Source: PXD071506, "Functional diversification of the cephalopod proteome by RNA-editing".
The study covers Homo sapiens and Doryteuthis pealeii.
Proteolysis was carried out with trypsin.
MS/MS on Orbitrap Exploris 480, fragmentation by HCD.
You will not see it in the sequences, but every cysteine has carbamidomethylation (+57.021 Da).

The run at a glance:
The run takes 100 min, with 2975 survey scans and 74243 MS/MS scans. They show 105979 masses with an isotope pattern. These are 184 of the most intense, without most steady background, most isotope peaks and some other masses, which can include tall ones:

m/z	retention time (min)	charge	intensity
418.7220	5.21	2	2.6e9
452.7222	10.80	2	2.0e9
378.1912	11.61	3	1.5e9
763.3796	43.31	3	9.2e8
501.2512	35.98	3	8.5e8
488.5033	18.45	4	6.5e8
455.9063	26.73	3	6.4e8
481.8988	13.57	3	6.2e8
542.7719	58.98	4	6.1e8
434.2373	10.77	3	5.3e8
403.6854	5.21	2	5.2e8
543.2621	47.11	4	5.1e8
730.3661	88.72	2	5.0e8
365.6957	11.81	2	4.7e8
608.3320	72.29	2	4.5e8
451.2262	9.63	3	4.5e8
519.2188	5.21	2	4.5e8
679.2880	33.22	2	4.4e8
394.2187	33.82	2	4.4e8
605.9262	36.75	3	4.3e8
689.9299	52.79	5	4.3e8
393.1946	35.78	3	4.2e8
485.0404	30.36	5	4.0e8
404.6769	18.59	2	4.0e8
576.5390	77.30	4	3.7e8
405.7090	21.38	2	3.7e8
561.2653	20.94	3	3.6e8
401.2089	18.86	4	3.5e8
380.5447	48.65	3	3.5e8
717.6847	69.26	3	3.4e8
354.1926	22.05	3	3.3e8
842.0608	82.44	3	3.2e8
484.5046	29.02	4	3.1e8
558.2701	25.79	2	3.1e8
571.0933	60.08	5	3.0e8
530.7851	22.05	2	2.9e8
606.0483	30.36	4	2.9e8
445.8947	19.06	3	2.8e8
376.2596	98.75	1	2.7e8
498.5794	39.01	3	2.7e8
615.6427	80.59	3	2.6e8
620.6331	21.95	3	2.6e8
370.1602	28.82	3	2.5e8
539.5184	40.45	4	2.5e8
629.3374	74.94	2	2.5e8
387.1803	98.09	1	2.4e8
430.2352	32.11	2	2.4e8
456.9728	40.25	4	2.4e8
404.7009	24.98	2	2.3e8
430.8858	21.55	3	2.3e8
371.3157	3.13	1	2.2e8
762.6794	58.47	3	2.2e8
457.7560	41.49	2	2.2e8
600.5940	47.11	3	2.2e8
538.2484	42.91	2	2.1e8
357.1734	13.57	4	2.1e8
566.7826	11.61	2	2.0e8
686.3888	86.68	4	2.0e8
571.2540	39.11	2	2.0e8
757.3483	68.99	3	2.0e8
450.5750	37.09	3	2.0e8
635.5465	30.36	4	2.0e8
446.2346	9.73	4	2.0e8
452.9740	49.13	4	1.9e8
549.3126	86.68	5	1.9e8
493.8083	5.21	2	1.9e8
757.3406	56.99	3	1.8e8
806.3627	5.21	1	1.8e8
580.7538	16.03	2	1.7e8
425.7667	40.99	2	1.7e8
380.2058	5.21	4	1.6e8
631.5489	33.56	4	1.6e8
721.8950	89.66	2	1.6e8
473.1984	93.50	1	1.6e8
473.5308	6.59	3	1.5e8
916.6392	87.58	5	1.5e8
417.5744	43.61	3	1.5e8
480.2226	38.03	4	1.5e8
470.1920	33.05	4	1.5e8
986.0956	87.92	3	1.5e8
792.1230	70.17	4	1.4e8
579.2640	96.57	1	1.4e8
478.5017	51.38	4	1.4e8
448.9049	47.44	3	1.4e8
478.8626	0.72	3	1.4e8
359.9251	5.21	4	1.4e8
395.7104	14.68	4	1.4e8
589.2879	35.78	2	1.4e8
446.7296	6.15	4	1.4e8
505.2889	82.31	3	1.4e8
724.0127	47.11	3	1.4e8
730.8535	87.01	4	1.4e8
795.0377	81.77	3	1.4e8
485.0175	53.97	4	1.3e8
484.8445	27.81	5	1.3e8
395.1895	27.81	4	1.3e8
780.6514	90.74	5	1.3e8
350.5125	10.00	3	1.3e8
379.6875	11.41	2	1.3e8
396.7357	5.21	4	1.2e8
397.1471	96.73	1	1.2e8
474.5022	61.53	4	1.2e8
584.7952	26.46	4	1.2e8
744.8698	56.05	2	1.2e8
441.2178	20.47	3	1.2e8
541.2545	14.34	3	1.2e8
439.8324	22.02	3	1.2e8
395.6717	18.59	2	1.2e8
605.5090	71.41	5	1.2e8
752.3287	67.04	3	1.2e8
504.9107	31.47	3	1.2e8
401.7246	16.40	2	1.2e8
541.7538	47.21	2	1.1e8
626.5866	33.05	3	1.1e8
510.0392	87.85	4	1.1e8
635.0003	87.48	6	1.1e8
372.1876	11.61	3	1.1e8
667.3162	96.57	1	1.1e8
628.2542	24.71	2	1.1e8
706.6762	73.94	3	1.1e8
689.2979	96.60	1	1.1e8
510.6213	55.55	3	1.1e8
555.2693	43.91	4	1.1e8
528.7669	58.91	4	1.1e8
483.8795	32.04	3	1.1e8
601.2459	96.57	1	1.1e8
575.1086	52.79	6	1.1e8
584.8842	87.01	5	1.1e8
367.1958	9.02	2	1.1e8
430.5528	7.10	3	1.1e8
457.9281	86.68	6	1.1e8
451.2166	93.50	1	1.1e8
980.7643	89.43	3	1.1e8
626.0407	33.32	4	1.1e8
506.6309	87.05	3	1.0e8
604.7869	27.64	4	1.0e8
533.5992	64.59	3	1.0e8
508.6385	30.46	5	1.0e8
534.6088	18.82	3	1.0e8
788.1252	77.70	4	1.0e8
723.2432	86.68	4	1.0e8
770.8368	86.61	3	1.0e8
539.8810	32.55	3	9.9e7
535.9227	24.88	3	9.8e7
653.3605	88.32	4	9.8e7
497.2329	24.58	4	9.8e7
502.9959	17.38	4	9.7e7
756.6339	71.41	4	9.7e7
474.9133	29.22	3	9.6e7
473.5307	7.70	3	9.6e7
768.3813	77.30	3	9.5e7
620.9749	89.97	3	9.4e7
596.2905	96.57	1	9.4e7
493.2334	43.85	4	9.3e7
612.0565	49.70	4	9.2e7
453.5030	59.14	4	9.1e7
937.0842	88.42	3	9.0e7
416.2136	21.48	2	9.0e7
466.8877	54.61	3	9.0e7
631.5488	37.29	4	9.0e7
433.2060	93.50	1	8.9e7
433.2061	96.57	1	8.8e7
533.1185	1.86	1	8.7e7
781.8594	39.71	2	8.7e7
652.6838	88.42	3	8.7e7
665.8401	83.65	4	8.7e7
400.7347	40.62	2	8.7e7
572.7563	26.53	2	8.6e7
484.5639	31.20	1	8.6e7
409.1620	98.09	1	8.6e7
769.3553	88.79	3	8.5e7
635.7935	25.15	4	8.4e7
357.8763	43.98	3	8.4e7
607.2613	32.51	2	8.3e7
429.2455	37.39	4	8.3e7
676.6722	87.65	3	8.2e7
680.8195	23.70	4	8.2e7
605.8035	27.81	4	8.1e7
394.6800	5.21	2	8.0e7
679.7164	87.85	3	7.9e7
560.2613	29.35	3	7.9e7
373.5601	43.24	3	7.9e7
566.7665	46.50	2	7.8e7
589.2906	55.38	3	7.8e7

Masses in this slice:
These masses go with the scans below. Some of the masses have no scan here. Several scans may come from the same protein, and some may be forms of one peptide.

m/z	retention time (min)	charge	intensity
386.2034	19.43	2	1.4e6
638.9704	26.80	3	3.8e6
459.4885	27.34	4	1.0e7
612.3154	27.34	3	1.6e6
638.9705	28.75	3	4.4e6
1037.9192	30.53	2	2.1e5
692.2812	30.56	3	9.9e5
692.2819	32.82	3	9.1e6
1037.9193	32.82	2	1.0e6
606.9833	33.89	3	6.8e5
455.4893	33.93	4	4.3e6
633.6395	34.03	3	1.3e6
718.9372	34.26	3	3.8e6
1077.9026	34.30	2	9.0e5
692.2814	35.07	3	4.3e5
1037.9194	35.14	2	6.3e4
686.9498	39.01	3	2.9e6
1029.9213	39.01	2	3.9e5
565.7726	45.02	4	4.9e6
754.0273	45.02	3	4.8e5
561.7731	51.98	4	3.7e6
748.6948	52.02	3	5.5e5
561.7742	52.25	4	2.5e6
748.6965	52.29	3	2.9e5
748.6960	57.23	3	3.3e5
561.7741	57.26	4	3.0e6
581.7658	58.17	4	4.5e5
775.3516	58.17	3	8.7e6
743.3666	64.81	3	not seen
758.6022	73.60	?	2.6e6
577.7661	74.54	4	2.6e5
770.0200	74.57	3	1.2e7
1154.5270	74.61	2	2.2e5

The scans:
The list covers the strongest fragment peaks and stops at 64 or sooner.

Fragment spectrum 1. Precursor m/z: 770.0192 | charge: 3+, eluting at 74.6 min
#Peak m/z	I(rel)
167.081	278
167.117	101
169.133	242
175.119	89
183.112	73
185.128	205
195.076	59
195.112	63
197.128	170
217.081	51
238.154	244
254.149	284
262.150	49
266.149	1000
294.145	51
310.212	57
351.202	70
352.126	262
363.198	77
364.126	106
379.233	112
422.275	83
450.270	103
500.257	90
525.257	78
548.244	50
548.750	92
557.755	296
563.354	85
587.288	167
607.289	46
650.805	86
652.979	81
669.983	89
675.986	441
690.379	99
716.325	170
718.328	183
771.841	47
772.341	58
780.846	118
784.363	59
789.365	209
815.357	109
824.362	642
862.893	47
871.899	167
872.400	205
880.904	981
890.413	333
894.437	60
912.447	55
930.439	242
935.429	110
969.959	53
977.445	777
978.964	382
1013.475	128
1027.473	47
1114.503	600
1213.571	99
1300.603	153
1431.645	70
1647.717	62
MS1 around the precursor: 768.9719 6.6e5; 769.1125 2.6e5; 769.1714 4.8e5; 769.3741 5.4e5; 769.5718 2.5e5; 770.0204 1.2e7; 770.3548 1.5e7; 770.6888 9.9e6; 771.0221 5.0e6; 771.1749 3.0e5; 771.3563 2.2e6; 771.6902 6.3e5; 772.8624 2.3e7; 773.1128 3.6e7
Candidate: ALS[Phospho]PVLSEMSVHSTAMSHTSR, 99%
Ions assigned: 167.117: b2-18, 169.133: internal-PV-28, 175.119: y1, 185.128: b2, 197.128: internal-PV, 217.081: internal-SE, 254.149: b3-98, 262.150: y2, 294.145: y5^2+, 310.212: internal-PVL, 351.202: b4-98, 352.126: b3, 363.198: y3, 364.126: internal-S[Phospho]PV, 450.270: b5-98, 500.257: y4, 548.244: b5, 548.750: y10-18^2+, 557.755: y10^2+, 563.354: b6-98, 587.288: y5, 607.289: y11^2+, 650.805: y12^2+, 652.979: y18^3+, 716.325: y13^2+, 718.328: y6, 771.841: y14-18^2+, 772.341: y7-17, 780.846: y14^2+, 789.365: y7, 815.357: y15-18^2+, 824.362: y15^2+, 871.899: y16-18^2+, 872.400: y8-18, 880.904: y16^2+, 890.413: y8, 930.439: y17^2+, 969.959: y18-18^2+, 977.445: y9, 978.964: y18^2+, 1013.475: y19-98^2+, 1114.503: y10, 1213.571: y11, 1300.603: y12, 1431.645: y13, 1647.717: y15

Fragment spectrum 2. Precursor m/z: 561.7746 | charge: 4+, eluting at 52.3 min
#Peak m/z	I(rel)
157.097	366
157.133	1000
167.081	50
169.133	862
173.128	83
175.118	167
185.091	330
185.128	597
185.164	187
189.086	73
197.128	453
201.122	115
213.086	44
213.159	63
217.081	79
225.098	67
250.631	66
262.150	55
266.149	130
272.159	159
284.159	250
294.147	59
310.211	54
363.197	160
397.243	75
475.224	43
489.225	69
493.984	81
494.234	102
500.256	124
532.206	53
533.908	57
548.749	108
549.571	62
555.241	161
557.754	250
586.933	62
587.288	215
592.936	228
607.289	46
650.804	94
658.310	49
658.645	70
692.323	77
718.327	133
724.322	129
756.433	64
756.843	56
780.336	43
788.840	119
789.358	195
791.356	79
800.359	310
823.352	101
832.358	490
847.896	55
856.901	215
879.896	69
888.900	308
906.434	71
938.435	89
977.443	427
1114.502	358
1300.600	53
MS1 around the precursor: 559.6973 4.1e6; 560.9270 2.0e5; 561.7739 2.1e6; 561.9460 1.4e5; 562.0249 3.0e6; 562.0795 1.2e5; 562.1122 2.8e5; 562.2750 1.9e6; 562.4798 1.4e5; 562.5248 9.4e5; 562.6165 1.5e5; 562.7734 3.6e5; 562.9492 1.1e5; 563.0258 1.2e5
Compared with scan 1, the neutral mass is about 63.97 Da lighter. The peaks in common include that scan's y6, y7, y9, y10, y10^2+, y11^2+, y12 and y12^2+.
Candidate: ALSPVLSEM[Oxidation]SVHSTAMSHTSR, 99%
Ions assigned: 157.097: internal-SP-28, 157.133: a2, 167.081: internal-SP-18, 169.133: internal-PV-28, 173.128: internal-LS-28, 175.118: y1, 185.091: internal-SP, 185.128: b2, 185.164: internal-VL-28, 189.086: internal-ST, 197.128: internal-PV, 201.122: internal-LS, 213.159: internal-VL, 217.081: internal-SE, 225.098: internal-HS, 250.631: y4^2+, 262.150: y2, 266.149: internal-SPV-18, 272.159: b3, 284.159: internal-SPV, 294.147: y5^2+, 310.211: internal-PVL, 363.197: y3, 397.243: internal-LSPV, 489.225: y9^2+, 493.984: y18^4+, 494.234: y18^4+ isotope, 500.256: y4, 548.749: y10-18^2+, 555.241: y15^3+, 557.754: y10^2+, 587.288: y5, 592.936: y16^3+, 607.289: y11^2+, 650.804: y12^2+, 658.310: y18^3+, 658.645: y18^3+ isotope, 692.323: y13-64^2+, 718.327: y6, 724.322: y13^2+, 756.843: y14-64^2+, 780.336: y14-17^2+, 788.840: y14^2+, 789.358: y7, 800.359: y15-64^2+, 823.352: y15-18^2+, 832.358: y15^2+, 856.901: y16-64^2+, 879.896: y16-18^2+, 888.900: y16^2+, 906.434: y17-64^2+, 938.435: y17^2+, 977.443: y9, 1114.502: y10, 1300.600: y12

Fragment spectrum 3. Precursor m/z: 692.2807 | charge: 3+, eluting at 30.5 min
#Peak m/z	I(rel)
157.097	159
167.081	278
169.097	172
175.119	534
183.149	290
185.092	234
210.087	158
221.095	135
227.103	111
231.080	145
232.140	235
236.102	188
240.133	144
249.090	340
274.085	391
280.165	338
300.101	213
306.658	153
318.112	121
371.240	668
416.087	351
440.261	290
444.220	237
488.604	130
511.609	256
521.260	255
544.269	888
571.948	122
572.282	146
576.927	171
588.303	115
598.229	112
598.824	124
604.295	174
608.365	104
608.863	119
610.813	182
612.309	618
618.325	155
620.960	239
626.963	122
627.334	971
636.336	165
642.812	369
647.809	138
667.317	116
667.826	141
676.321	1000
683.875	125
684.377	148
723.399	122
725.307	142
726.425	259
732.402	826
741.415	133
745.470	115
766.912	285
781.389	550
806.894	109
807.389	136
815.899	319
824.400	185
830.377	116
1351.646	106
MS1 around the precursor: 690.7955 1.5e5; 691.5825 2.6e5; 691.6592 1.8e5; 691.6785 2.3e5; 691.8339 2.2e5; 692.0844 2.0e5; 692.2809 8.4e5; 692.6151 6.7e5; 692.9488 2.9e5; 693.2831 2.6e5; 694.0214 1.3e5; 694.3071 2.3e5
Candidate: M[Oxidation]TS[Phospho]PIGSGS[Phospho]EKSAKS[Phospho]PVR, 90%; or M[Oxidation]TS[Phospho]PIGS[Phospho]GSEKSAKS[Phospho]PVR, 5%
Ions assigned, taking the likeliest candidate: 175.119: y1, 185.092: b2-64, 221.095: a2, 231.080: b2-18, 249.090: b2, 318.112: b3-98, 371.240: y3, 416.087: b3, 440.261: y4-98, 604.295: y11-98^2+, 647.809: y12-98^2+, 676.321: y13-98^2+, 725.307: y13^2+, 726.425: y7-98, 781.389: y15-98^2+, 824.400: y7, 830.377: y15^2+

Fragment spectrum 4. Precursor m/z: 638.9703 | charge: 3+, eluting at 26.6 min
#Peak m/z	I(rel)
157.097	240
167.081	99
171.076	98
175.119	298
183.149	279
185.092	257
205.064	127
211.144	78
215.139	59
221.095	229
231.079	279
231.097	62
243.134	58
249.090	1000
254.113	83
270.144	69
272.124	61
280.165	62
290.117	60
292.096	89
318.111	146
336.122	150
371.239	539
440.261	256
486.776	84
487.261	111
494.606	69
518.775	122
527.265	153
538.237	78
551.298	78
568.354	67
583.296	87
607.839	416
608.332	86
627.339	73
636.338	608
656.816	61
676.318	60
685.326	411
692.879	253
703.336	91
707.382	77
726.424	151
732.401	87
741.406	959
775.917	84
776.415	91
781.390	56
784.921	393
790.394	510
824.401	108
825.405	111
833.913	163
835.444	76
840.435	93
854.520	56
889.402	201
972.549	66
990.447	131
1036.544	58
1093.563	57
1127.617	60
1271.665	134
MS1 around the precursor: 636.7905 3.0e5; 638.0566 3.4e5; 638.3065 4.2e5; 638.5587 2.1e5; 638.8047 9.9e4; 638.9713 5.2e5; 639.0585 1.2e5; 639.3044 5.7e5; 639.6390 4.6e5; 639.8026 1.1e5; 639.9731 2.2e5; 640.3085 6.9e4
Compared with scan 3, this peptide measures about 159.93 Da lighter. The peaks in common include that scan's b2, y1, y3 and y7.
Candidate: M[Oxidation]TSPIGSGSEKSAKS[Phospho]PVR, 99%
Ions assigned: 175.119: y1, 183.149: internal-PI-28, 185.092: b2-64, 211.144: internal-PI, 221.095: a2, 231.079: b2-18, 249.090: b2, 272.124: b3-64, 318.111: b3-18, 336.122: b3, 371.239: y3, 440.261: y4-98, 527.265: y15^3+, 538.237: y4, 568.354: y5-98, 636.338: y13-98^2+, 656.816: y12^2+, 676.318: y13-18^2+, 685.326: y13^2+, 692.879: y14-98^2+, 726.424: y7-98, 741.406: y15-98^2+, 781.390: y15-18^2+, 784.921: y16-98^2+, 790.394: y15^2+, 824.401: y7, 825.405: y7 isotope, 833.913: y16^2+, 835.444: y17-98^2+, 854.520: y8-98, 1127.617: y11-98, 1271.665: y13-98

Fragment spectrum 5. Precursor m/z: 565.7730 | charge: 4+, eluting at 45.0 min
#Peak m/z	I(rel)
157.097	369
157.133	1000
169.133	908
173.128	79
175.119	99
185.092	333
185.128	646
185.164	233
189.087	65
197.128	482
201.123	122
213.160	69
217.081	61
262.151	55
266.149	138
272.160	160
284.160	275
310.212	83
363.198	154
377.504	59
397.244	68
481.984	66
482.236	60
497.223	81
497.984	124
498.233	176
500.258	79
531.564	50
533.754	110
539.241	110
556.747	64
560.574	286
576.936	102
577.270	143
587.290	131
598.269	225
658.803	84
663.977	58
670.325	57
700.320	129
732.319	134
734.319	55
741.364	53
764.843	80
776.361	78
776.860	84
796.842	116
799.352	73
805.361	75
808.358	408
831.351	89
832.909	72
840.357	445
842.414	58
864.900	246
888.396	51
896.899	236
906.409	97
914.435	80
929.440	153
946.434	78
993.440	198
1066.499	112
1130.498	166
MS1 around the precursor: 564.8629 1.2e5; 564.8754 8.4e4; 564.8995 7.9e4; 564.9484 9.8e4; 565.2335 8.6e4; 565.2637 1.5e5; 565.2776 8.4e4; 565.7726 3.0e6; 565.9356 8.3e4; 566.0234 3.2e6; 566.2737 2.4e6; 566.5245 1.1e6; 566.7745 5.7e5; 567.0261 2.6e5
Compared with scan 2, the neutral mass is about 15.99 Da heavier. Shared peaks include scan 2's b2, b3, y1, y2, y3, y4 and y5. Moved by the same mass, divided by the ion's charge: scan 2's y6 to 734.319, y7 to 805.361, y9 to 993.440, y9^2+ to 497.223, y10 to 1130.498.
Candidate: ALSPVLSEM[Oxidation]SVHSTAM[Oxidation]SHTSR, 99%
Ions assigned: 157.097: internal-SP-28, 157.133: a2, 169.133: internal-PV-28, 173.128: internal-LS-28, 175.119: y1, 185.092: internal-SP, 185.128: b2, 185.164: internal-VL-28, 189.087: internal-ST, 197.128: internal-PV, 201.123: internal-LS, 213.160: internal-VL, 217.081: internal-SE, 262.151: y2, 266.149: internal-SPV-18, 272.160: b3, 284.160: internal-SPV, 310.212: internal-PVL, 363.198: y3, 377.504: y10^3+, 397.244: internal-LSPV, 497.223: y9^2+, 497.984: y18^4+, 498.233: y18^4+ isotope, 500.258: y4, 531.564: y14^3+, 556.747: y10-18^2+, 560.574: y15^3+, 587.290: y5, 598.269: y16^3+, 658.803: y12^2+, 670.325: y6-64, 700.320: y13-64^2+, 732.319: y13^2+, 734.319: y6, 741.364: y7-64, 764.843: y14-64^2+, 796.842: y14^2+, 805.361: y7, 808.358: y15-64^2+, 831.351: y15-18^2+, 840.357: y15^2+, 842.414: y8-64, 864.900: y16-64^2+, 888.396: y8-18, 896.899: y16^2+, 906.409: y8, 914.435: y17-64^2+, 929.440: y9-64, 946.434: y17^2+, 993.440: y9, 1066.499: y10-64, 1130.498: y10

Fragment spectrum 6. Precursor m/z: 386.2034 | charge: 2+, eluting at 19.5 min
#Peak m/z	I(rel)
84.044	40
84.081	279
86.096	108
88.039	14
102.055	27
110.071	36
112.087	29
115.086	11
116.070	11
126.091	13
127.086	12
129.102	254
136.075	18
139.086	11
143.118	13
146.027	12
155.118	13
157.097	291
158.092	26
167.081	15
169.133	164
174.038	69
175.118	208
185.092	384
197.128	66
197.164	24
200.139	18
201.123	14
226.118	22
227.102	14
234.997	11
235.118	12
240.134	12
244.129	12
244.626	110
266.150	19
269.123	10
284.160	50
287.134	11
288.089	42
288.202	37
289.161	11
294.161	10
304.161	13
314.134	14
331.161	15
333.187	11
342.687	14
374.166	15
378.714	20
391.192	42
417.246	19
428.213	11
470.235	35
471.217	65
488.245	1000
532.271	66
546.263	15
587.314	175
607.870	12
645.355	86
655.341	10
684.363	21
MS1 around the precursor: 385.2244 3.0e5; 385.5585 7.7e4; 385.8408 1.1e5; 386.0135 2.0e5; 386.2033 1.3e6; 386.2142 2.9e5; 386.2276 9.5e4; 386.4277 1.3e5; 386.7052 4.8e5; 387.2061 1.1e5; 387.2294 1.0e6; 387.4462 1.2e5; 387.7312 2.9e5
Candidate: SPVPSER, 99%
Ions assigned: 84.044: immonium E-18, 102.055: immonium E, 112.087: immonium R-17, 157.097: a2, 158.092: y1-17, 167.081: b2-18, 169.133: internal-PV-28, 175.118: y1, 185.092: b2, 197.128: internal-PV, 244.626: y4^2+, 266.150: b3-18, 284.160: b3, 287.134: y2-17, 294.161: y5^2+, 304.161: y2, 314.134: internal-PSE, 342.687: y6^2+, 374.166: y3-17, 391.192: y3, 470.235: y4-18, 471.217: y4-17, 488.245: y4, 587.314: y5, 684.363: y6

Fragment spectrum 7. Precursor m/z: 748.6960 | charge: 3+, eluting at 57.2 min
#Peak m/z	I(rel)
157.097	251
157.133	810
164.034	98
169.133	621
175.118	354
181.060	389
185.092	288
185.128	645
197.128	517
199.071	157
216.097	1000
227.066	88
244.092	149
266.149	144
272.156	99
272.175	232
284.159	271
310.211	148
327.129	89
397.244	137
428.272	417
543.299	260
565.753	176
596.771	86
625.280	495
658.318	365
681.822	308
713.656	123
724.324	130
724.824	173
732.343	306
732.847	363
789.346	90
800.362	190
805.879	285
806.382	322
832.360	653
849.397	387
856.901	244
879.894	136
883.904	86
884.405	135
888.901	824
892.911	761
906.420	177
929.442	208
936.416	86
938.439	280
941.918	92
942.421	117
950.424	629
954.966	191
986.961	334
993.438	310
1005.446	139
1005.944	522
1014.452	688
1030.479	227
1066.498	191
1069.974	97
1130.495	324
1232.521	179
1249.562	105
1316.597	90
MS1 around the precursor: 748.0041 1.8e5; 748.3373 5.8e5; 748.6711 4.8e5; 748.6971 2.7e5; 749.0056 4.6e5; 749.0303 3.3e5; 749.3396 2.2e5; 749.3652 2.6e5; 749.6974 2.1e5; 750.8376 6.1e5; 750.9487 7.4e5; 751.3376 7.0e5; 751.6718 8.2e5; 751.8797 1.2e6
Same neutral mass as scan 2, at another charge, but 5 min later. A modification may sit on another residue here, which would move the fragments between the two sites. The peaks in common include scan 2's b2, b3, y1, y13^2+, y15^2+, y16^2+ and y17^2+.
Candidate: ALSPVLSEMSVHSTAM[Oxidation]SHTSR, 99%
Ions assigned: 157.133: a2, 175.118: y1, 185.128: b2, 266.149: internal-SPV-18, 272.156: b3, 284.159: internal-SPV, 310.211: internal-PVL, 397.244: internal-LSPV, 565.753: y10^2+, 724.324: y13^2+, 724.824: y13^2+ isotope, 800.362: y15-64^2+, 832.360: y15^2+, 856.901: y16-64^2+, 879.894: y16-18^2+, 888.901: y16^2+, 929.442: y9-64, 938.439: y17^2+, 954.966: y18-64^2+, 986.961: y18^2+, 993.438: y9, 1030.479: y19^2+, 1066.498: y10-64, 1130.495: y10, 1316.597: y12

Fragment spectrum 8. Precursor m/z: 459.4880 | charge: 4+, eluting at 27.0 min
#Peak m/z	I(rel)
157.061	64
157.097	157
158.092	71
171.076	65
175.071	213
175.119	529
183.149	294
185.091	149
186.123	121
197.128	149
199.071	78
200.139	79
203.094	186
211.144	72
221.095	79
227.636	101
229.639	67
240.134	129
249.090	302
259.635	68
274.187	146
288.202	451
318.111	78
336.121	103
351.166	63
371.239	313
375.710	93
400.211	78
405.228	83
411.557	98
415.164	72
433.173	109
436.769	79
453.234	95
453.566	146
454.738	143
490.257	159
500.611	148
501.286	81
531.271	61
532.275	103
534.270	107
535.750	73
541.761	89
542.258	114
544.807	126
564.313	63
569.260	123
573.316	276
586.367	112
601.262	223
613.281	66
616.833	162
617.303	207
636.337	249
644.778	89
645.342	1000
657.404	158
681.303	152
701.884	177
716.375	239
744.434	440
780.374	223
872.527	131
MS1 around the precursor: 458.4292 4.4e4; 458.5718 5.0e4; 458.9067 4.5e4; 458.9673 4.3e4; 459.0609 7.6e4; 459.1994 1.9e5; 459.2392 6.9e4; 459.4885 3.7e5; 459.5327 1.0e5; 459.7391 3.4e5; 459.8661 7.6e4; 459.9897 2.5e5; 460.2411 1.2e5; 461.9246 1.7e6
Compared with scan 4, this peptide measures about 79.97 Da lighter. The peaks in common include scan 4's b2, b3, y1 and y3. Moved by the same mass, divided by the ion's charge: scan 4's y7 to 744.434, y12^2+ to 616.833, y13^2+ to 645.342, y15^3+ to 500.611.
Candidate: M[Oxidation]TSPIGSGSEKSAKSPVR, 99%
Ions assigned: 158.092: y1-17, 175.119: y1, 183.149: internal-PI-28, 185.091: b2-64, 186.123: y3^2+, 197.128: internal-PV, 200.139: internal-AK, 211.144: internal-PI, 221.095: a2, 229.639: y4^2+, 249.090: b2, 274.187: y2, 318.111: b3-18, 336.121: b3, 371.239: y3, 375.710: y15^4+, 411.557: y12^3+, 415.164: b4-18, 433.173: b4, 436.769: y8^2+, 500.611: y15^3+, 501.286: y9^2+, 544.807: y10^2+, 564.313: y11-18^2+, 573.316: y11^2+, 586.367: y5, 616.833: y12^2+, 636.337: y13-18^2+, 645.342: y13^2+, 657.404: y6, 701.884: y14^2+, 744.434: y7, 872.527: y8

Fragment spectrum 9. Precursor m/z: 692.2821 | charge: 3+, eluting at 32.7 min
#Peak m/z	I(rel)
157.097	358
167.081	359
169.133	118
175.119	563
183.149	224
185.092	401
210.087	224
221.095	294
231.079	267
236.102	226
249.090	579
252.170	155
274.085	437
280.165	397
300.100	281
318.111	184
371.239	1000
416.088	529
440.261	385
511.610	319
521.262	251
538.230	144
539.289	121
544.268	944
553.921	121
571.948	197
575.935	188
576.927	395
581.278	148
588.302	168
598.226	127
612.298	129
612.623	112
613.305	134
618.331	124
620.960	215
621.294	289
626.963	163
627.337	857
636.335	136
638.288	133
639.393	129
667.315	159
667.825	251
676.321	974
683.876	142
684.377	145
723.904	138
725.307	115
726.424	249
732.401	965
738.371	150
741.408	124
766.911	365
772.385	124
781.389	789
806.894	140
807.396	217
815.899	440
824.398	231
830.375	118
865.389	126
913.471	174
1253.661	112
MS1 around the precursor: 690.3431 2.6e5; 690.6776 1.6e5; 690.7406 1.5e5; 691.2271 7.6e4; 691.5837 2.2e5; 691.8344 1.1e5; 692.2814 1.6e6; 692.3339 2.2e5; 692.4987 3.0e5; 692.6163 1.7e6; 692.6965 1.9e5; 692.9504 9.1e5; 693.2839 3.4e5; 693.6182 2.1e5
Same precursor as scan 3, but 2 min later. A modification may sit on another residue here, which would move the fragments between the two sites. Recurring here: that scan's b2, b3, y1, y3, y7, y13^2+ and y15^2+.
Candidate: M[Oxidation]TS[Phospho]PIGS[Phospho]GSEKSAKS[Phospho]PVR, 85%; or M[Oxidation]TS[Phospho]PIGSGS[Phospho]EKSAKS[Phospho]PVR, 10%
Ions assigned, taking the likeliest candidate: 175.119: y1, 185.092: b2-64, 221.095: a2, 231.079: b2-18, 249.090: b2, 318.111: b3-98, 371.239: y3, 416.088: b3, 440.261: y4-98, 538.230: y4, 553.921: y15^3+, 613.305: y11^2+, 639.393: y6-98, 676.321: y13-98^2+, 725.307: y13^2+, 726.424: y7-98, 781.389: y15-98^2+, 824.398: y7, 830.375: y15^2+

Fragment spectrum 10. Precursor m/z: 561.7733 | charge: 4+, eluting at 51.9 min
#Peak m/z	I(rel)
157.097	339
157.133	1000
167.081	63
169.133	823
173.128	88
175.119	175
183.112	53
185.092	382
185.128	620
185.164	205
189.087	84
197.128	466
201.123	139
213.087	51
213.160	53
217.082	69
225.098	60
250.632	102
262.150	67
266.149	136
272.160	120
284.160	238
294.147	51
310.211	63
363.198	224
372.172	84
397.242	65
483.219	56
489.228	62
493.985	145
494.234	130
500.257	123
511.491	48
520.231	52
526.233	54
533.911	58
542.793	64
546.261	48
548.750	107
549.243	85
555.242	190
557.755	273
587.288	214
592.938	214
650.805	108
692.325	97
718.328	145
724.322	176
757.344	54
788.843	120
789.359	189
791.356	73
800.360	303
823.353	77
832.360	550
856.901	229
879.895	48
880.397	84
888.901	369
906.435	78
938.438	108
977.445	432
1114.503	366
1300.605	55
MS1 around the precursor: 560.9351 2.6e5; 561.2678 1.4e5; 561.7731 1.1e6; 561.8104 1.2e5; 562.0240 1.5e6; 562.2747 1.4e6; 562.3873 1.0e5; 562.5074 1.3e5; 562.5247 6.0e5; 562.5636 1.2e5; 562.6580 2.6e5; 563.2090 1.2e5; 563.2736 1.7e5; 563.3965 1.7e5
The same neutral mass as scan 7, in a different charge state, but 5 min earlier. A modification may sit on another residue here, which would move the fragments between the two sites. The peaks in common include scan 7's b2, b3, y1, y13^2+, y15^2+, y16^2+ and y17^2+.
Candidate: ALSPVLSEM[Oxidation]SVHSTAMSHTSR, 99%
Ions assigned: 157.097: internal-SP-28, 157.133: a2, 167.081: internal-SP-18, 169.133: internal-PV-28, 173.128: internal-LS-28, 175.119: y1, 183.112: internal-LS-18, 185.092: internal-SP, 185.128: b2, 185.164: internal-VL-28, 189.087: internal-ST, 197.128: internal-PV, 201.123: internal-LS, 213.160: internal-VL, 217.082: internal-SE, 225.098: internal-HS, 250.632: y4^2+, 262.150: y2, 266.149: internal-SPV-18, 272.160: b3, 284.160: internal-SPV, 294.147: y5^2+, 310.211: internal-PVL, 363.198: y3, 372.172: y10^3+, 397.242: internal-LSPV, 483.219: y13^3+, 489.228: y9^2+, 493.985: y18^4+, 494.234: y18^4+ isotope, 500.257: y4, 526.233: y14^3+, 548.750: y10-18^2+, 549.243: y10-17^2+, 555.242: y15^3+, 557.755: y10^2+, 587.288: y5, 592.938: y16^3+, 650.805: y12^2+, 692.325: y13-64^2+, 718.328: y6, 724.322: y13^2+, 788.843: y14^2+, 789.359: y7, 800.360: y15-64^2+, 823.353: y15-18^2+, 832.360: y15^2+, 856.901: y16-64^2+, 879.895: y16-18^2+, 880.397: y16-17^2+, 888.901: y16^2+, 906.435: y17-64^2+, 938.438: y17^2+, 977.445: y9, 1114.503: y10, 1300.605: y12

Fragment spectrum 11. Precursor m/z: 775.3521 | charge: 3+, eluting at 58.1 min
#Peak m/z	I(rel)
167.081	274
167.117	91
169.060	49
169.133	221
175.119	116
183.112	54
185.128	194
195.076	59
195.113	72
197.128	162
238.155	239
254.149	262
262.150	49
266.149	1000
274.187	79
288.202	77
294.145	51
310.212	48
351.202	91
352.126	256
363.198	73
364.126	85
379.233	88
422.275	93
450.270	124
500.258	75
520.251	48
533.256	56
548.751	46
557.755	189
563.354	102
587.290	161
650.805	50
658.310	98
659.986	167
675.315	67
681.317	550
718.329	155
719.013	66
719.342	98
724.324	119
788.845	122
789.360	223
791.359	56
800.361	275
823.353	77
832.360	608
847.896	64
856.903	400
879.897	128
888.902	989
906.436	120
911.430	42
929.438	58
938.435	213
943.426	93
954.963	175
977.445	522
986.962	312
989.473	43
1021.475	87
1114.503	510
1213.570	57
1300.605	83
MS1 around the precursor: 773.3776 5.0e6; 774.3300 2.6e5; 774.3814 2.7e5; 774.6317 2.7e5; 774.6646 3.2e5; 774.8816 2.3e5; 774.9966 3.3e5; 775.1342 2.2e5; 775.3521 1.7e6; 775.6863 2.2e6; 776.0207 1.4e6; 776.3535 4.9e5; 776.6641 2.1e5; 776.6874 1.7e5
Against scan 1, the neutral mass is about 16.00 Da heavier. Recurring here: scan 1's y6, y7, y9, y10, y10^2+, y11, y12 and y12^2+. Moved by the same mass, divided by the ion's charge: scan 1's y13^2+ to 724.324, y14^2+ to 788.845, y15^2+ to 832.360, y16^2+ to 888.902, y17^2+ to 938.435.
Candidate: ALS[Phospho]PVLSEM[Oxidation]SVHSTAMSHTSR, 99%
Ions assigned: 167.117: b2-18, 169.133: internal-PV-28, 175.119: y1, 185.128: b2, 197.128: internal-PV, 254.149: b3-98, 262.150: y2, 294.145: y5^2+, 310.212: internal-PVL, 351.202: b4-98, 352.126: b3, 363.198: y3, 364.126: internal-S[Phospho]PV, 450.270: b5-98, 500.258: y4, 548.751: y10-18^2+, 557.755: y10^2+, 563.354: b6-98, 587.290: y5, 650.805: y12^2+, 658.310: y18^3+, 718.329: y6, 724.324: y13^2+, 788.845: y14^2+, 789.360: y7, 800.361: y15-64^2+, 823.353: y15-18^2+, 832.360: y15^2+, 856.903: y16-64^2+, 879.897: y16-18^2+, 888.902: y16^2+, 906.436: y17-64^2+, 929.438: y17-18^2+, 938.435: y17^2+, 954.963: y18-64^2+, 977.445: y9, 986.962: y18^2+, 1021.475: y19-98^2+, 1114.503: y10, 1213.570: y11, 1300.605: y12

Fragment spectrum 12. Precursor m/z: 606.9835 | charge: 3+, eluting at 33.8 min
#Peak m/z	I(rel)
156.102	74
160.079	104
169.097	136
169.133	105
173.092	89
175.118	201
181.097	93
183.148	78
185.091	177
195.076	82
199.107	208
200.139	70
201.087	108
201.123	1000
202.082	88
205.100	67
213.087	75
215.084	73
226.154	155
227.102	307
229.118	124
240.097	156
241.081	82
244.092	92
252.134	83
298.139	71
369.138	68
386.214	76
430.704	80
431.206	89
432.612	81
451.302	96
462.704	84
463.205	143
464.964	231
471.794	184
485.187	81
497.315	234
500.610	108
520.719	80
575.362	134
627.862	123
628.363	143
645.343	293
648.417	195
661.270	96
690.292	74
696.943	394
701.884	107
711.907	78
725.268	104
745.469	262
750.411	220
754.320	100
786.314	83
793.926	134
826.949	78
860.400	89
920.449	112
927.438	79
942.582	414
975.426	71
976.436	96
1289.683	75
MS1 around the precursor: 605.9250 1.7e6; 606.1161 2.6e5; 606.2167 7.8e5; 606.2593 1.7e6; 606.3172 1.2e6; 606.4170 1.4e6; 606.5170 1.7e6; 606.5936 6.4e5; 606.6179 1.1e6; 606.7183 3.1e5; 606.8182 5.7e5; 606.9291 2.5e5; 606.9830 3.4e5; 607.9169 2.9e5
Relative to scan 8, the neutral mass is about 15.99 Da lighter. Recurring here: that scan's y1, y13^2+, y14^2+ and y15^3+.
Candidate: MTSPIGSGSEKSAKSPVR, 90%
Ions assigned: 175.118: y1, 205.100: a2, 215.084: b2-18, 500.610: y15^3+, 645.343: y13^2+, 701.884: y14^2+, 750.411: y15^2+, 793.926: y16^2+, 1289.683: y13

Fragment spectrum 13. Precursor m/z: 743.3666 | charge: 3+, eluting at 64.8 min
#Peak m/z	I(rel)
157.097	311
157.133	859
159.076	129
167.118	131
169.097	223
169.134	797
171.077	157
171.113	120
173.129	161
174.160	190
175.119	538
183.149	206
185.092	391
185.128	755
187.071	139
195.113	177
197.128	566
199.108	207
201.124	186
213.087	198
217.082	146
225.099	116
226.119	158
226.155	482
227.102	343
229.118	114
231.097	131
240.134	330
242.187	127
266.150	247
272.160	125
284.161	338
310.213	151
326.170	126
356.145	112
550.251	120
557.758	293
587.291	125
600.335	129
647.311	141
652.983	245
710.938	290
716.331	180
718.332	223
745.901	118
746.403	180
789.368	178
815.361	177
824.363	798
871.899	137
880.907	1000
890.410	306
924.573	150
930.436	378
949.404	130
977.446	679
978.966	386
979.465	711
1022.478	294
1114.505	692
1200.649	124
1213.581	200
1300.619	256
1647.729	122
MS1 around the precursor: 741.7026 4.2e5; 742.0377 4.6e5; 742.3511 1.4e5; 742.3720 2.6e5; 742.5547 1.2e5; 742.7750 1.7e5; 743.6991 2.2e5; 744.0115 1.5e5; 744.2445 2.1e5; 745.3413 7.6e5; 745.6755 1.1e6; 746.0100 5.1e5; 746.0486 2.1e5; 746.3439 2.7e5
Relative to scan 10, this peptide measures about 15.99 Da lighter. The peaks in common include scan 10's y1, y5, y6, y7, y9, y10, y10^2+ and y12. Moved by the same mass, divided by the ion's charge: that scan's y13^2+ to 716.331, y15^2+ to 824.363, y16^2+ to 880.907, y17^2+ to 930.436.
Candidate: ALSPVLSEMSVHSTAMSHTSR, 99%
Ions assigned: 157.097: internal-SP-28, 157.133: a2, 167.118: b2-18, 169.134: internal-PV-28, 173.129: internal-LS-28, 175.119: y1, 185.092: internal-SP, 185.128: b2, 197.128: internal-PV, 201.124: internal-LS, 217.082: internal-SE, 225.099: internal-HS, 266.150: internal-SPV-18, 272.160: b3, 284.161: internal-SPV, 310.213: internal-PVL, 557.758: y10^2+, 587.291: y5, 652.983: y18^3+, 716.331: y13^2+, 718.332: y6, 789.368: y7, 815.361: y15-18^2+, 824.363: y15^2+, 871.899: y16-18^2+, 880.907: y16^2+, 890.410: y8, 930.436: y17^2+, 977.446: y9, 978.966: y18^2+, 979.465: y18^2+ isotope, 1022.478: y19^2+, 1114.505: y10, 1213.581: y11, 1300.619: y12, 1647.729: y15

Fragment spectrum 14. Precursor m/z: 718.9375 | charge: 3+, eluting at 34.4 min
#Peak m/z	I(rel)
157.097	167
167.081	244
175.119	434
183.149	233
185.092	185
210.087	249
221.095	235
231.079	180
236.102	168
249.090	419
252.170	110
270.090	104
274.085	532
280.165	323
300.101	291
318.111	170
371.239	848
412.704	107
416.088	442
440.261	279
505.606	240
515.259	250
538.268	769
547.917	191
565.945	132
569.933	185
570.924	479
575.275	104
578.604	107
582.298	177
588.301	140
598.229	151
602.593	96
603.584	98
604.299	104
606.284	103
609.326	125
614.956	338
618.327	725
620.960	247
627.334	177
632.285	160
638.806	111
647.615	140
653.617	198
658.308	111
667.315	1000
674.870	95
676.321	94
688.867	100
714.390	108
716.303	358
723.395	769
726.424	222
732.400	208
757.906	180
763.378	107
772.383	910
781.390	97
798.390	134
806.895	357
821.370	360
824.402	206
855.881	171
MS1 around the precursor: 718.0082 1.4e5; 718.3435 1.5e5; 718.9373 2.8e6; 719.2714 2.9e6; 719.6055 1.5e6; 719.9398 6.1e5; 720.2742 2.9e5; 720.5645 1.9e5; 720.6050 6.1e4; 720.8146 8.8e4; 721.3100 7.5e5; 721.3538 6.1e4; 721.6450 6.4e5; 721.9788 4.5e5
Compared with scan 9, the neutral mass is about 79.97 Da heavier. Recurring here: that scan's b2, b3, y1, y3 and y7.
Candidate: M[Oxidation]TS[Phospho]PIGS[Phospho]GS[Phospho]EKSAKS[Phospho]PVR, 85%
Ions assigned: 175.119: y1, 185.092: b2-64, 221.095: a2, 231.079: b2-18, 249.090: b2, 318.111: b3-98, 371.239: y3, 412.704: y7^2+, 416.088: b3, 440.261: y4-98, 604.299: y11-98^2+, 716.303: y13-98^2+, 726.424: y7-98, 821.370: y15-98^2+, 824.402: y7

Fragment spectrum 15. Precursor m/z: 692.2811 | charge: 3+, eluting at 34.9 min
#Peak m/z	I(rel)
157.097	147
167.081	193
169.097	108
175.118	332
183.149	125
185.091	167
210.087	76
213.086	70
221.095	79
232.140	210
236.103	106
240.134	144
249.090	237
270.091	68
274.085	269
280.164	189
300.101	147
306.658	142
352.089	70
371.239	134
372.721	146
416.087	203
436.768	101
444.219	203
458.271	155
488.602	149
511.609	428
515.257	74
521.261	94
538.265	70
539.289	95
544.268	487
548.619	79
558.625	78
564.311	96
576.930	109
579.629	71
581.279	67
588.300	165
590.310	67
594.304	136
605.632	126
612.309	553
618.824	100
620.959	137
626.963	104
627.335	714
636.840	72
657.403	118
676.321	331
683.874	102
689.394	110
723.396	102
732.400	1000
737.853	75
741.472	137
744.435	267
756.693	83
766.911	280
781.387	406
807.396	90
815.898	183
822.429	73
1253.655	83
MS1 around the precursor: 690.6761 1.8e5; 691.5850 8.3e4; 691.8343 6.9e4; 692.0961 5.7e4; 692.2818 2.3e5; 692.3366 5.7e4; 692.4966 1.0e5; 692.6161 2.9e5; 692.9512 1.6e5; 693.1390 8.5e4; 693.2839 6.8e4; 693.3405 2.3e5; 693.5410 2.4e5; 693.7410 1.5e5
The same precursor as scan 3, but 4 min later. A modification may sit on another residue here, which would move the fragments between the two sites. The peaks in common include scan 3's b2, b3, y1 and y3.
Candidate: M[Oxidation]TS[Phospho]PIGS[Phospho]GS[Phospho]EKSAKSPVR, 98%
Ions assigned: 175.118: y1, 185.091: b2-64, 221.095: a2, 249.090: b2, 352.089: b3-64, 371.239: y3, 372.721: y7^2+, 416.087: b3, 436.768: y8^2+, 458.271: y4, 564.311: y11-98^2+, 657.403: y6, 676.321: y13-98^2+, 744.435: y7, 781.387: y15-98^2+

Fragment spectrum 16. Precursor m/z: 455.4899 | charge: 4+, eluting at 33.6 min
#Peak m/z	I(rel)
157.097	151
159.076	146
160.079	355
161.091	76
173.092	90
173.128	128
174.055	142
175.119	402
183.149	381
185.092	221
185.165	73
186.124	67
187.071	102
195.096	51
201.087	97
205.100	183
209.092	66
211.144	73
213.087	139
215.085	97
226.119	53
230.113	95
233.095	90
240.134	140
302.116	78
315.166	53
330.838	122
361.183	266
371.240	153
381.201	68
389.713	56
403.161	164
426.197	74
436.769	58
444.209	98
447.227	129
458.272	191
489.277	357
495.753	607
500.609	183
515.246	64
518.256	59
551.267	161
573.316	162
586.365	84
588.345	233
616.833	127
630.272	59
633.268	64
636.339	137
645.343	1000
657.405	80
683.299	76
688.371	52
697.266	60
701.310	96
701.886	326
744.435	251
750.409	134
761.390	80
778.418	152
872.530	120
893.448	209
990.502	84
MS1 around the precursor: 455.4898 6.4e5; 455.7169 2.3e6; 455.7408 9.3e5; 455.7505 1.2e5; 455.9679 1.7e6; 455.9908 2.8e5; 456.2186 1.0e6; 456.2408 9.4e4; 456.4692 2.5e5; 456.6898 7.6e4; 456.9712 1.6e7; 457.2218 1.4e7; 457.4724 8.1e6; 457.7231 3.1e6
The same neutral mass as scan 12, at another charge and at about the same time. The peaks in common include scan 12's y1, y13^2+, y14^2+, y15^2+ and y15^3+.
Candidate: MTSPIGSGSEKSAKSPVR, 99%
Ions assigned: 175.119: y1, 186.124: y3^2+, 205.100: a2, 215.085: b2-18, 233.095: b2, 302.116: b3-18, 315.166: internal-IGSG, 371.240: y3, 436.769: y8^2+, 458.272: y4, 500.609: y15^3+, 573.316: y11^2+, 586.365: y5, 616.833: y12^2+, 636.339: y13-18^2+, 645.343: y13^2+, 657.405: y6, 701.886: y14^2+, 744.435: y7, 750.409: y15^2+, 872.530: y8

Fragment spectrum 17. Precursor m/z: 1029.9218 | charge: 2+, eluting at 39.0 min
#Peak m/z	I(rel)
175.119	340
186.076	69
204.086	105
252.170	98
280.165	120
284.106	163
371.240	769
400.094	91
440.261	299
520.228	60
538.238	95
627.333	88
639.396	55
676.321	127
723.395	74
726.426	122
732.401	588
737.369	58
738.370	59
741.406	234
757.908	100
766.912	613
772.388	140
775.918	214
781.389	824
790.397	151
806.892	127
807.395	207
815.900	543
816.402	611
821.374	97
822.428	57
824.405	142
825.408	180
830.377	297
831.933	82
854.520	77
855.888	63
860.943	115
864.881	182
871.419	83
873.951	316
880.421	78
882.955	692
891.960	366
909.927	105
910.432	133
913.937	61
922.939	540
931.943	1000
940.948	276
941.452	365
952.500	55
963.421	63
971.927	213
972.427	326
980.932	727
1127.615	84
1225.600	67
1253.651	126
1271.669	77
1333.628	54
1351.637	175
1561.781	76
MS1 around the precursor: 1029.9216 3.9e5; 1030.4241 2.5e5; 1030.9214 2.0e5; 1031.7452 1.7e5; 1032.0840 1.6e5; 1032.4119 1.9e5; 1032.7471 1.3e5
Against scan 3, this peptide measures about 15.99 Da lighter. Recurring here: that scan's y1, y3, y7 and y15^2+. Shifted by that mass: that scan's b3 to 400.094.
Candidate: MTS[Phospho]PIGS[Phospho]GSEKSAKS[Phospho]PVR, 90%
Ions assigned: 175.119: y1, 371.240: y3, 400.094: b3, 440.261: y4-98, 520.228: y4-18, 538.238: y4, 639.396: y6-98, 676.321: y13-98^2+, 726.426: y7-98, 737.369: y6, 781.389: y15-98^2+, 821.374: y15-18^2+, 824.405: y7, 830.377: y15^2+, 854.520: y8-98, 864.881: y16-98^2+, 952.500: y8, 980.932: prec-98^2+, 1127.615: y11-98, 1225.600: y11, 1351.637: y13-98, 1561.781: y15-98

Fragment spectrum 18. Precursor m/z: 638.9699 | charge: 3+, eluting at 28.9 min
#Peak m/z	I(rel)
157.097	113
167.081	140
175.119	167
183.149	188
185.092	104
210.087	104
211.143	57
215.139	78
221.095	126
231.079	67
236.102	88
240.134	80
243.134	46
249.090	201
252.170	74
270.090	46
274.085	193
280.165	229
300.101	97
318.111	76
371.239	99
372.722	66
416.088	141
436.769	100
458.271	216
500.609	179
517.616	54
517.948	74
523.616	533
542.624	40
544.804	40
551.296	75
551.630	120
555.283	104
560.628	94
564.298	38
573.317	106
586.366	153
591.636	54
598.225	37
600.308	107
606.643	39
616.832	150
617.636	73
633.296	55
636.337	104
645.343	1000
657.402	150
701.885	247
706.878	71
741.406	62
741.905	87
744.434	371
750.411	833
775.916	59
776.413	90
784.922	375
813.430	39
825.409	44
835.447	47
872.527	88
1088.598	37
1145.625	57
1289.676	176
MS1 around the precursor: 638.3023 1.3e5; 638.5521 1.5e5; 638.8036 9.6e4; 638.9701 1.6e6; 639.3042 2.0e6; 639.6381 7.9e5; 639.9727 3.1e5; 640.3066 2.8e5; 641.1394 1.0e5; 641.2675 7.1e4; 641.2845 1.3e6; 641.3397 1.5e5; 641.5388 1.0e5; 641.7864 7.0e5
The same precursor as scan 4, but 2 min later. A modification may sit on another residue here, which would move the fragments between the two sites. Shared peaks include scan 4's b2, y1 and y3.
Candidate: M[Oxidation]TS[Phospho]PIGSGSEKSAKSPVR, 99%
Ions assigned: 175.119: y1, 183.149: internal-PI-28, 185.092: b2-64, 211.143: internal-PI, 221.095: a2, 231.079: b2-18, 249.090: b2, 318.111: b3-98, 371.239: y3, 372.722: y7^2+, 416.088: b3, 436.769: y8^2+, 458.271: y4, 500.609: y15^3+, 544.804: y10^2+, 573.317: y11^2+, 586.366: y5, 616.832: y12^2+, 617.636: prec-64^3+, 633.296: prec-17^3+, 636.337: y13-18^2+, 645.343: y13^2+, 657.402: y6, 701.885: y14^2+, 741.406: y15-18^2+, 741.905: y15-17^2+, 744.434: y7, 750.411: y15^2+, 784.922: y16-98^2+, 835.447: y17-98^2+, 872.527: y8, 1088.598: y10, 1145.625: y11, 1289.676: y13

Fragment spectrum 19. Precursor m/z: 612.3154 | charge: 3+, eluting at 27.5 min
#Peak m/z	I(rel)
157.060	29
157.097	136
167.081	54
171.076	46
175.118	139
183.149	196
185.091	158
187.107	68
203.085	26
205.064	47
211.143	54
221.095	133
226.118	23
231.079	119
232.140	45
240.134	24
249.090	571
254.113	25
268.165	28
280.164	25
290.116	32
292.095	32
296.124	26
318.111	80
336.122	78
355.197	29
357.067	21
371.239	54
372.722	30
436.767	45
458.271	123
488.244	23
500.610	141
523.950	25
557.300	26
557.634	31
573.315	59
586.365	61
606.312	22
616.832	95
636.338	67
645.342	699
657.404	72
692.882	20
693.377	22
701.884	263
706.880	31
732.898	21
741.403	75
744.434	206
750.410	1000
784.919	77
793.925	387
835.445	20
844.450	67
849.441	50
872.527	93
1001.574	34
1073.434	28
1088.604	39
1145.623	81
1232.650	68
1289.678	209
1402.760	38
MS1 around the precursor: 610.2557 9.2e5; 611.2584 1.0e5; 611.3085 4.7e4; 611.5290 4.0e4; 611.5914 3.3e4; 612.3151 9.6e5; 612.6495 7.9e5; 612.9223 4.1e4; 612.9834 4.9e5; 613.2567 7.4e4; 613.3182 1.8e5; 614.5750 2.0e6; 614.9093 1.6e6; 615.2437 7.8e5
Same neutral mass as scan 8, at another charge and at about the same time. The peaks in common include scan 8's y7, y8, y8^2+, y11^2+, y12^2+, y13^2+, y14^2+ and y15^3+.
Candidate: M[Oxidation]TSPIGSGSEKSAKSPVR, 99%
Ions assigned: 175.118: y1, 183.149: internal-PI-28, 185.091: b2-64, 211.143: internal-PI, 221.095: a2, 231.079: b2-18, 249.090: b2, 268.165: internal-PIG, 318.111: b3-18, 336.122: b3, 355.197: internal-SPIG, 371.239: y3, 372.722: y7^2+, 436.767: y8^2+, 458.271: y4, 500.610: y15^3+, 573.315: y11^2+, 586.365: y5, 606.312: prec-18^3+, 616.832: y12^2+, 636.338: y13-18^2+, 645.342: y13^2+, 657.404: y6, 692.882: y14-18^2+, 693.377: y14-17^2+, 701.884: y14^2+, 741.403: y15-18^2+, 744.434: y7, 750.410: y15^2+, 784.919: y16-18^2+, 793.925: y16^2+, 835.445: y17-18^2+, 844.450: y17^2+, 872.527: y8, 1001.574: y9, 1088.604: y10, 1145.623: y11, 1232.650: y12, 1289.678: y13, 1402.760: y14

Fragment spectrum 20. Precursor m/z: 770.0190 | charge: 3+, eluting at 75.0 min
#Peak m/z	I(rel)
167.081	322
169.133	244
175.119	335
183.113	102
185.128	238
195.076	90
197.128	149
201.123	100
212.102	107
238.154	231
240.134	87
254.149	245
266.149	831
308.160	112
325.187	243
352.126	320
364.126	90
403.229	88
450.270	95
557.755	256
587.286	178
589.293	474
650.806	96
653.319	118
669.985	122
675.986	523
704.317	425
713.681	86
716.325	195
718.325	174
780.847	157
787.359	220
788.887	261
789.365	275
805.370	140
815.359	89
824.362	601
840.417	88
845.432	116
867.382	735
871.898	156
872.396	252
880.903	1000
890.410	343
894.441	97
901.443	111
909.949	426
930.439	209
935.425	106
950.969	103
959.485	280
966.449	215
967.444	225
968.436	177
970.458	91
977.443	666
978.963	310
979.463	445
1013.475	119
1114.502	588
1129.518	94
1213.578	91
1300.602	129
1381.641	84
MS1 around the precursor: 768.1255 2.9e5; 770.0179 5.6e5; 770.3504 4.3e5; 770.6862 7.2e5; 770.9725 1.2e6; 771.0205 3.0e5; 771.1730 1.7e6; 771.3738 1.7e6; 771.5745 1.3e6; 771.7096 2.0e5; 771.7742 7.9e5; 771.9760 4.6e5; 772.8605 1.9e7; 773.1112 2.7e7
The same precursor as scan 1 and at about the same time. The peaks in common include scan 1's y12, y12^2+, y13^2+, y14^2+, y15^2+, y16^2+, y17^2+ and y18^2+.
Candidate: ALS[Phospho]PVLSEMSVHSTAMSHTSR, 99%
Ions assigned: 169.133: internal-PV-28, 175.119: y1, 183.113: internal-LS-18, 185.128: b2, 197.128: internal-PV, 201.123: internal-LS, 254.149: b3-98, 352.126: b3, 364.126: internal-S[Phospho]PV, 450.270: b5-98, 557.755: y10^2+, 587.286: y5, 650.806: y12^2+, 716.325: y13^2+, 718.325: y6, 780.847: y14^2+, 789.365: y7, 815.359: y15-18^2+, 824.362: y15^2+, 871.898: y16-18^2+, 872.396: y8-18, 880.903: y16^2+, 890.410: y8, 930.439: y17^2+, 970.458: y18-17^2+, 977.443: y9, 978.963: y18^2+, 979.463: y18^2+ isotope, 1013.475: y19-98^2+, 1114.502: y10, 1213.578: y11, 1300.602: y12

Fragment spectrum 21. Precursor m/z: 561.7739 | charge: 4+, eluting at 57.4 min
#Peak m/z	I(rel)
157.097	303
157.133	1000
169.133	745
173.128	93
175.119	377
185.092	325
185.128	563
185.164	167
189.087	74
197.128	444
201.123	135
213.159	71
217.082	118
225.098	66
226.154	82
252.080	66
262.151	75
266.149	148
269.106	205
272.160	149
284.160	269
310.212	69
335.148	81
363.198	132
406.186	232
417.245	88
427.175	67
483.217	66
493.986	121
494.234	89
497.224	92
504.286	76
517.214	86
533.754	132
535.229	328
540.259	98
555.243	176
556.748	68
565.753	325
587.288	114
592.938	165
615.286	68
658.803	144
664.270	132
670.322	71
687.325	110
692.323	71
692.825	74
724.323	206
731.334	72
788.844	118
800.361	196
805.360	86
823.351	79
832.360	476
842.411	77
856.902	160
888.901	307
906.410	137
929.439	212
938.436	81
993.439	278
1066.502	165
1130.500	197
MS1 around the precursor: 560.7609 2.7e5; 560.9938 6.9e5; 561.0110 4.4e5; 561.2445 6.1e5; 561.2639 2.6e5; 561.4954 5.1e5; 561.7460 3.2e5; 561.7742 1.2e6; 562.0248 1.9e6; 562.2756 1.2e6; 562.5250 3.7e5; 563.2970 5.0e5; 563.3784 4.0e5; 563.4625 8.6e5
Same neutral mass as scan 7, at another charge and at about the same time. The peaks in common include that scan's y1, y9, y10, y10^2+, y13^2+, y15^2+, y16^2+ and y17^2+.
Candidate: ALSPVLSEMSVHSTAM[Oxidation]SHTSR, 99%
Ions assigned: 157.097: internal-SP-28, 157.133: a2, 169.133: internal-PV-28, 173.128: internal-LS-28, 175.119: y1, 185.092: internal-SP, 185.128: b2, 185.164: internal-VL-28, 189.087: internal-ST, 197.128: internal-PV, 201.123: internal-LS, 213.159: internal-VL, 217.082: internal-SE, 225.098: internal-HS, 262.151: y2, 266.149: internal-SPV-18, 272.160: b3, 284.160: internal-SPV, 310.212: internal-PVL, 363.198: y3, 483.217: y13^3+, 493.986: y18^4+, 494.234: y18^4+ isotope, 497.224: y9^2+, 533.754: y10-64^2+, 555.243: y15^3+, 556.748: y10-18^2+, 565.753: y10^2+, 587.288: y5, 592.938: y16^3+, 615.286: y11^2+, 658.803: y12^2+, 670.322: y6-64, 687.325: y19^3+, 692.323: y13-64^2+, 692.825: y13-64^2+ isotope, 724.323: y13^2+, 788.844: y14^2+, 800.361: y15-64^2+, 805.360: y7, 823.351: y15-18^2+, 832.360: y15^2+, 842.411: y8-64, 856.902: y16-64^2+, 888.901: y16^2+, 906.410: y8, 929.439: y17-18^2+, 938.436: y17^2+, 993.439: y9, 1066.502: y10-64, 1130.500: y10

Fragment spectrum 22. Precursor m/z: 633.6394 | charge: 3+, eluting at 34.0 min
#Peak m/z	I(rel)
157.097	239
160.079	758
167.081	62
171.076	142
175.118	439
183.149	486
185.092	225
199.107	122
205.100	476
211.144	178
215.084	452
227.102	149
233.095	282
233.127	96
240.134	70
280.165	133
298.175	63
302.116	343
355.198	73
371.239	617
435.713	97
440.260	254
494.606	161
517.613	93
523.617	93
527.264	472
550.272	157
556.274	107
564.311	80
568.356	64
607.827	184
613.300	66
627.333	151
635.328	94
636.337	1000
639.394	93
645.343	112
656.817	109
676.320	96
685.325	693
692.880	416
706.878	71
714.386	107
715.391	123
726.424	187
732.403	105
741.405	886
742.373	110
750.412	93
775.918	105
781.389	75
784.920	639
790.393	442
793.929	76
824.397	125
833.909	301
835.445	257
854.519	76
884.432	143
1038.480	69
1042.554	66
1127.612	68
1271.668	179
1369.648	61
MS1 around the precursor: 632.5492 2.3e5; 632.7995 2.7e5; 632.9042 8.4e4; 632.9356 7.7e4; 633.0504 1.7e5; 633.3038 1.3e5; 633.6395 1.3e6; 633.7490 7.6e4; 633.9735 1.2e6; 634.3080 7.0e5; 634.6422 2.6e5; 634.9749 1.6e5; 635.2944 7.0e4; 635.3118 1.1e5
Compared with scan 17, this peptide measures about 159.93 Da lighter. Recurring here: scan 17's y1, y3 and y7.
Candidate: MTSPIGSGSEKSAKS[Phospho]PVR, 99%
Ions assigned: 157.097: internal-SP-28, 167.081: internal-SP-18, 175.118: y1, 183.149: internal-PI-28, 185.092: internal-SP, 205.100: a2, 211.144: internal-PI, 215.084: b2-18, 233.095: b2, 280.165: internal-SPI-18, 298.175: internal-SPI, 302.116: b3-18, 355.198: internal-SPIG, 371.239: y3, 440.260: y4-98, 527.264: y15^3+, 556.274: y16^3+, 564.311: y11-98^2+, 568.356: y5-98, 607.827: y12-98^2+, 613.300: y11^2+, 636.337: y13-98^2+, 639.394: y6-98, 656.817: y12^2+, 676.320: y13-18^2+, 685.325: y13^2+, 692.880: y14-98^2+, 726.424: y7-98, 741.405: y15-98^2+, 781.389: y15-18^2+, 784.920: y16-98^2+, 790.393: y15^2+, 824.397: y7, 833.909: y16^2+, 835.445: y17-98^2+, 854.519: y8-98, 884.432: y17^2+, 1127.612: y11-98, 1271.668: y13-98, 1369.648: y13

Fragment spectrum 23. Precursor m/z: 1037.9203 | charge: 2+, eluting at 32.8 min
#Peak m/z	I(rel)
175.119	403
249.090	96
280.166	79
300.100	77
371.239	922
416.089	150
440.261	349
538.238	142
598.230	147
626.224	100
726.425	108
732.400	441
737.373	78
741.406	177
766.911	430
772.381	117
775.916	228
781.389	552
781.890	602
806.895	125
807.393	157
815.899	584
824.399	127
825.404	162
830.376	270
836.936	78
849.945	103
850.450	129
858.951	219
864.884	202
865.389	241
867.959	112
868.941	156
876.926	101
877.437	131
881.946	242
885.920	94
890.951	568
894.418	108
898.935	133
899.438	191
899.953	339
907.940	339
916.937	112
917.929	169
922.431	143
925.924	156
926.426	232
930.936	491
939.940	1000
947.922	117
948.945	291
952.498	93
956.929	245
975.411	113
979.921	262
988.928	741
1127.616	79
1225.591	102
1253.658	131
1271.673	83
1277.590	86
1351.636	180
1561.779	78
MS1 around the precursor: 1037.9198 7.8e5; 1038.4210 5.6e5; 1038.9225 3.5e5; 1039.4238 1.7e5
Same neutral mass as scan 9, at another charge and at about the same time. Shared peaks include that scan's b2, b3, y1, y3, y4, y7 and y15^2+.
Candidate: M[Oxidation]TS[Phospho]PIGS[Phospho]GSEKSAKS[Phospho]PVR, 95%
Ions assigned: 175.119: y1, 249.090: b2, 371.239: y3, 416.089: b3, 440.261: y4-98, 538.238: y4, 598.230: a5, 626.224: b5, 726.425: y7-98, 737.373: y6, 781.389: y15-98^2+, 781.890: y15-98^2+ isotope, 824.399: y7, 830.376: y15^2+, 864.884: y16-98^2+, 865.389: y16-98^2+ isotope, 952.498: y8, 988.928: prec-98^2+, 1127.616: y11-98, 1225.591: y11, 1351.636: y13-98, 1561.779: y15-98

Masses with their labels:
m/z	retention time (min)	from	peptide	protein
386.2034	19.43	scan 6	SPVPSER	NF220
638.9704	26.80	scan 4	M[Oxidation]TSPIGSGSEKSAKS[Phospho]PVR	NF220
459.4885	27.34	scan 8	M[Oxidation]TSPIGSGSEKSAKSPVR	NF220
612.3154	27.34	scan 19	M[Oxidation]TSPIGSGSEKSAKSPVR	NF220
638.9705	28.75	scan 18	M[Oxidation]TS[Phospho]PIGSGSEKSAKSPVR	NF220
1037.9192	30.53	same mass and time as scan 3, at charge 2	M[Oxidation]TS[Phospho]PIGSGS[Phospho]EKSAKS[Phospho]PVR (site uncertain)	NF220
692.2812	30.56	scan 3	M[Oxidation]TS[Phospho]PIGSGS[Phospho]EKSAKS[Phospho]PVR (site uncertain)	NF220
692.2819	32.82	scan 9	M[Oxidation]TS[Phospho]PIGS[Phospho]GSEKSAKS[Phospho]PVR (site uncertain)	NF220
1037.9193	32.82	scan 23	M[Oxidation]TS[Phospho]PIGS[Phospho]GSEKSAKS[Phospho]PVR	NF220
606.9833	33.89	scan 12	MTSPIGSGSEKSAKSPVR	NF220
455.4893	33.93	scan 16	MTSPIGSGSEKSAKSPVR	NF220
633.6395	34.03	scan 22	MTSPIGSGSEKSAKS[Phospho]PVR	NF220
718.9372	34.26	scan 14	M[Oxidation]TS[Phospho]PIGS[Phospho]GS[Phospho]EKSAKS[Phospho]PVR	NF220
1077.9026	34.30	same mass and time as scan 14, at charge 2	M[Oxidation]TS[Phospho]PIGS[Phospho]GS[Phospho]EKSAKS[Phospho]PVR	NF220
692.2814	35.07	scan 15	M[Oxidation]TS[Phospho]PIGS[Phospho]GS[Phospho]EKSAKSPVR	NF220
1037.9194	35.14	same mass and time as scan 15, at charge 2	M[Oxidation]TS[Phospho]PIGS[Phospho]GS[Phospho]EKSAKSPVR	NF220
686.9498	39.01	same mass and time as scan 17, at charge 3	MTS[Phospho]PIGS[Phospho]GSEKSAKS[Phospho]PVR	NF220
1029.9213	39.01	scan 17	MTS[Phospho]PIGS[Phospho]GSEKSAKS[Phospho]PVR	NF220
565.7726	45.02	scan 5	ALSPVLSEM[Oxidation]SVHSTAM[Oxidation]SHTSR	NF220
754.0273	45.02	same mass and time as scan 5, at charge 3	ALSPVLSEM[Oxidation]SVHSTAM[Oxidation]SHTSR	NF220
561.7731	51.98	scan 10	ALSPVLSEM[Oxidation]SVHSTAMSHTSR	NF220
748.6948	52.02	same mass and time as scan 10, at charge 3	ALSPVLSEM[Oxidation]SVHSTAMSHTSR	NF220
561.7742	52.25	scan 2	ALSPVLSEM[Oxidation]SVHSTAMSHTSR	NF220
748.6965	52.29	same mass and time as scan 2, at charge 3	ALSPVLSEM[Oxidation]SVHSTAMSHTSR	NF220
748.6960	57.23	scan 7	ALSPVLSEMSVHSTAM[Oxidation]SHTSR	NF220
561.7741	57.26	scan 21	ALSPVLSEMSVHSTAM[Oxidation]SHTSR	NF220
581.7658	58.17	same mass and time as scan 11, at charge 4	ALS[Phospho]PVLSEM[Oxidation]SVHSTAMSHTSR	NF220
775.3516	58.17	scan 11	ALS[Phospho]PVLSEM[Oxidation]SVHSTAMSHTSR	NF220
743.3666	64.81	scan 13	ALSPVLSEMSVHSTAMSHTSR	NF220
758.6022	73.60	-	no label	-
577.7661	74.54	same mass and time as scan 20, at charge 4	ALS[Phospho]PVLSEMSVHSTAMSHTSR	NF220
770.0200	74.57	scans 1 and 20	ALS[Phospho]PVLSEMSVHSTAMSHTSR	NF220
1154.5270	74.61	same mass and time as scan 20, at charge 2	ALS[Phospho]PVLSEMSVHSTAMSHTSR	NF220

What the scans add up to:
- Scans 1, 2, 3, 4, 5, 6, 7, 8, 9, 10, 11, 12, 13, 14, 15, 16, 17, 18, 19, 20, 21, 22 and 23: 3 peptides of Neurofilament protein (NF220, Q25388, Doryteuthis pealeii). These scans cover residues 715-732 and 751-778 of its 1200 residues.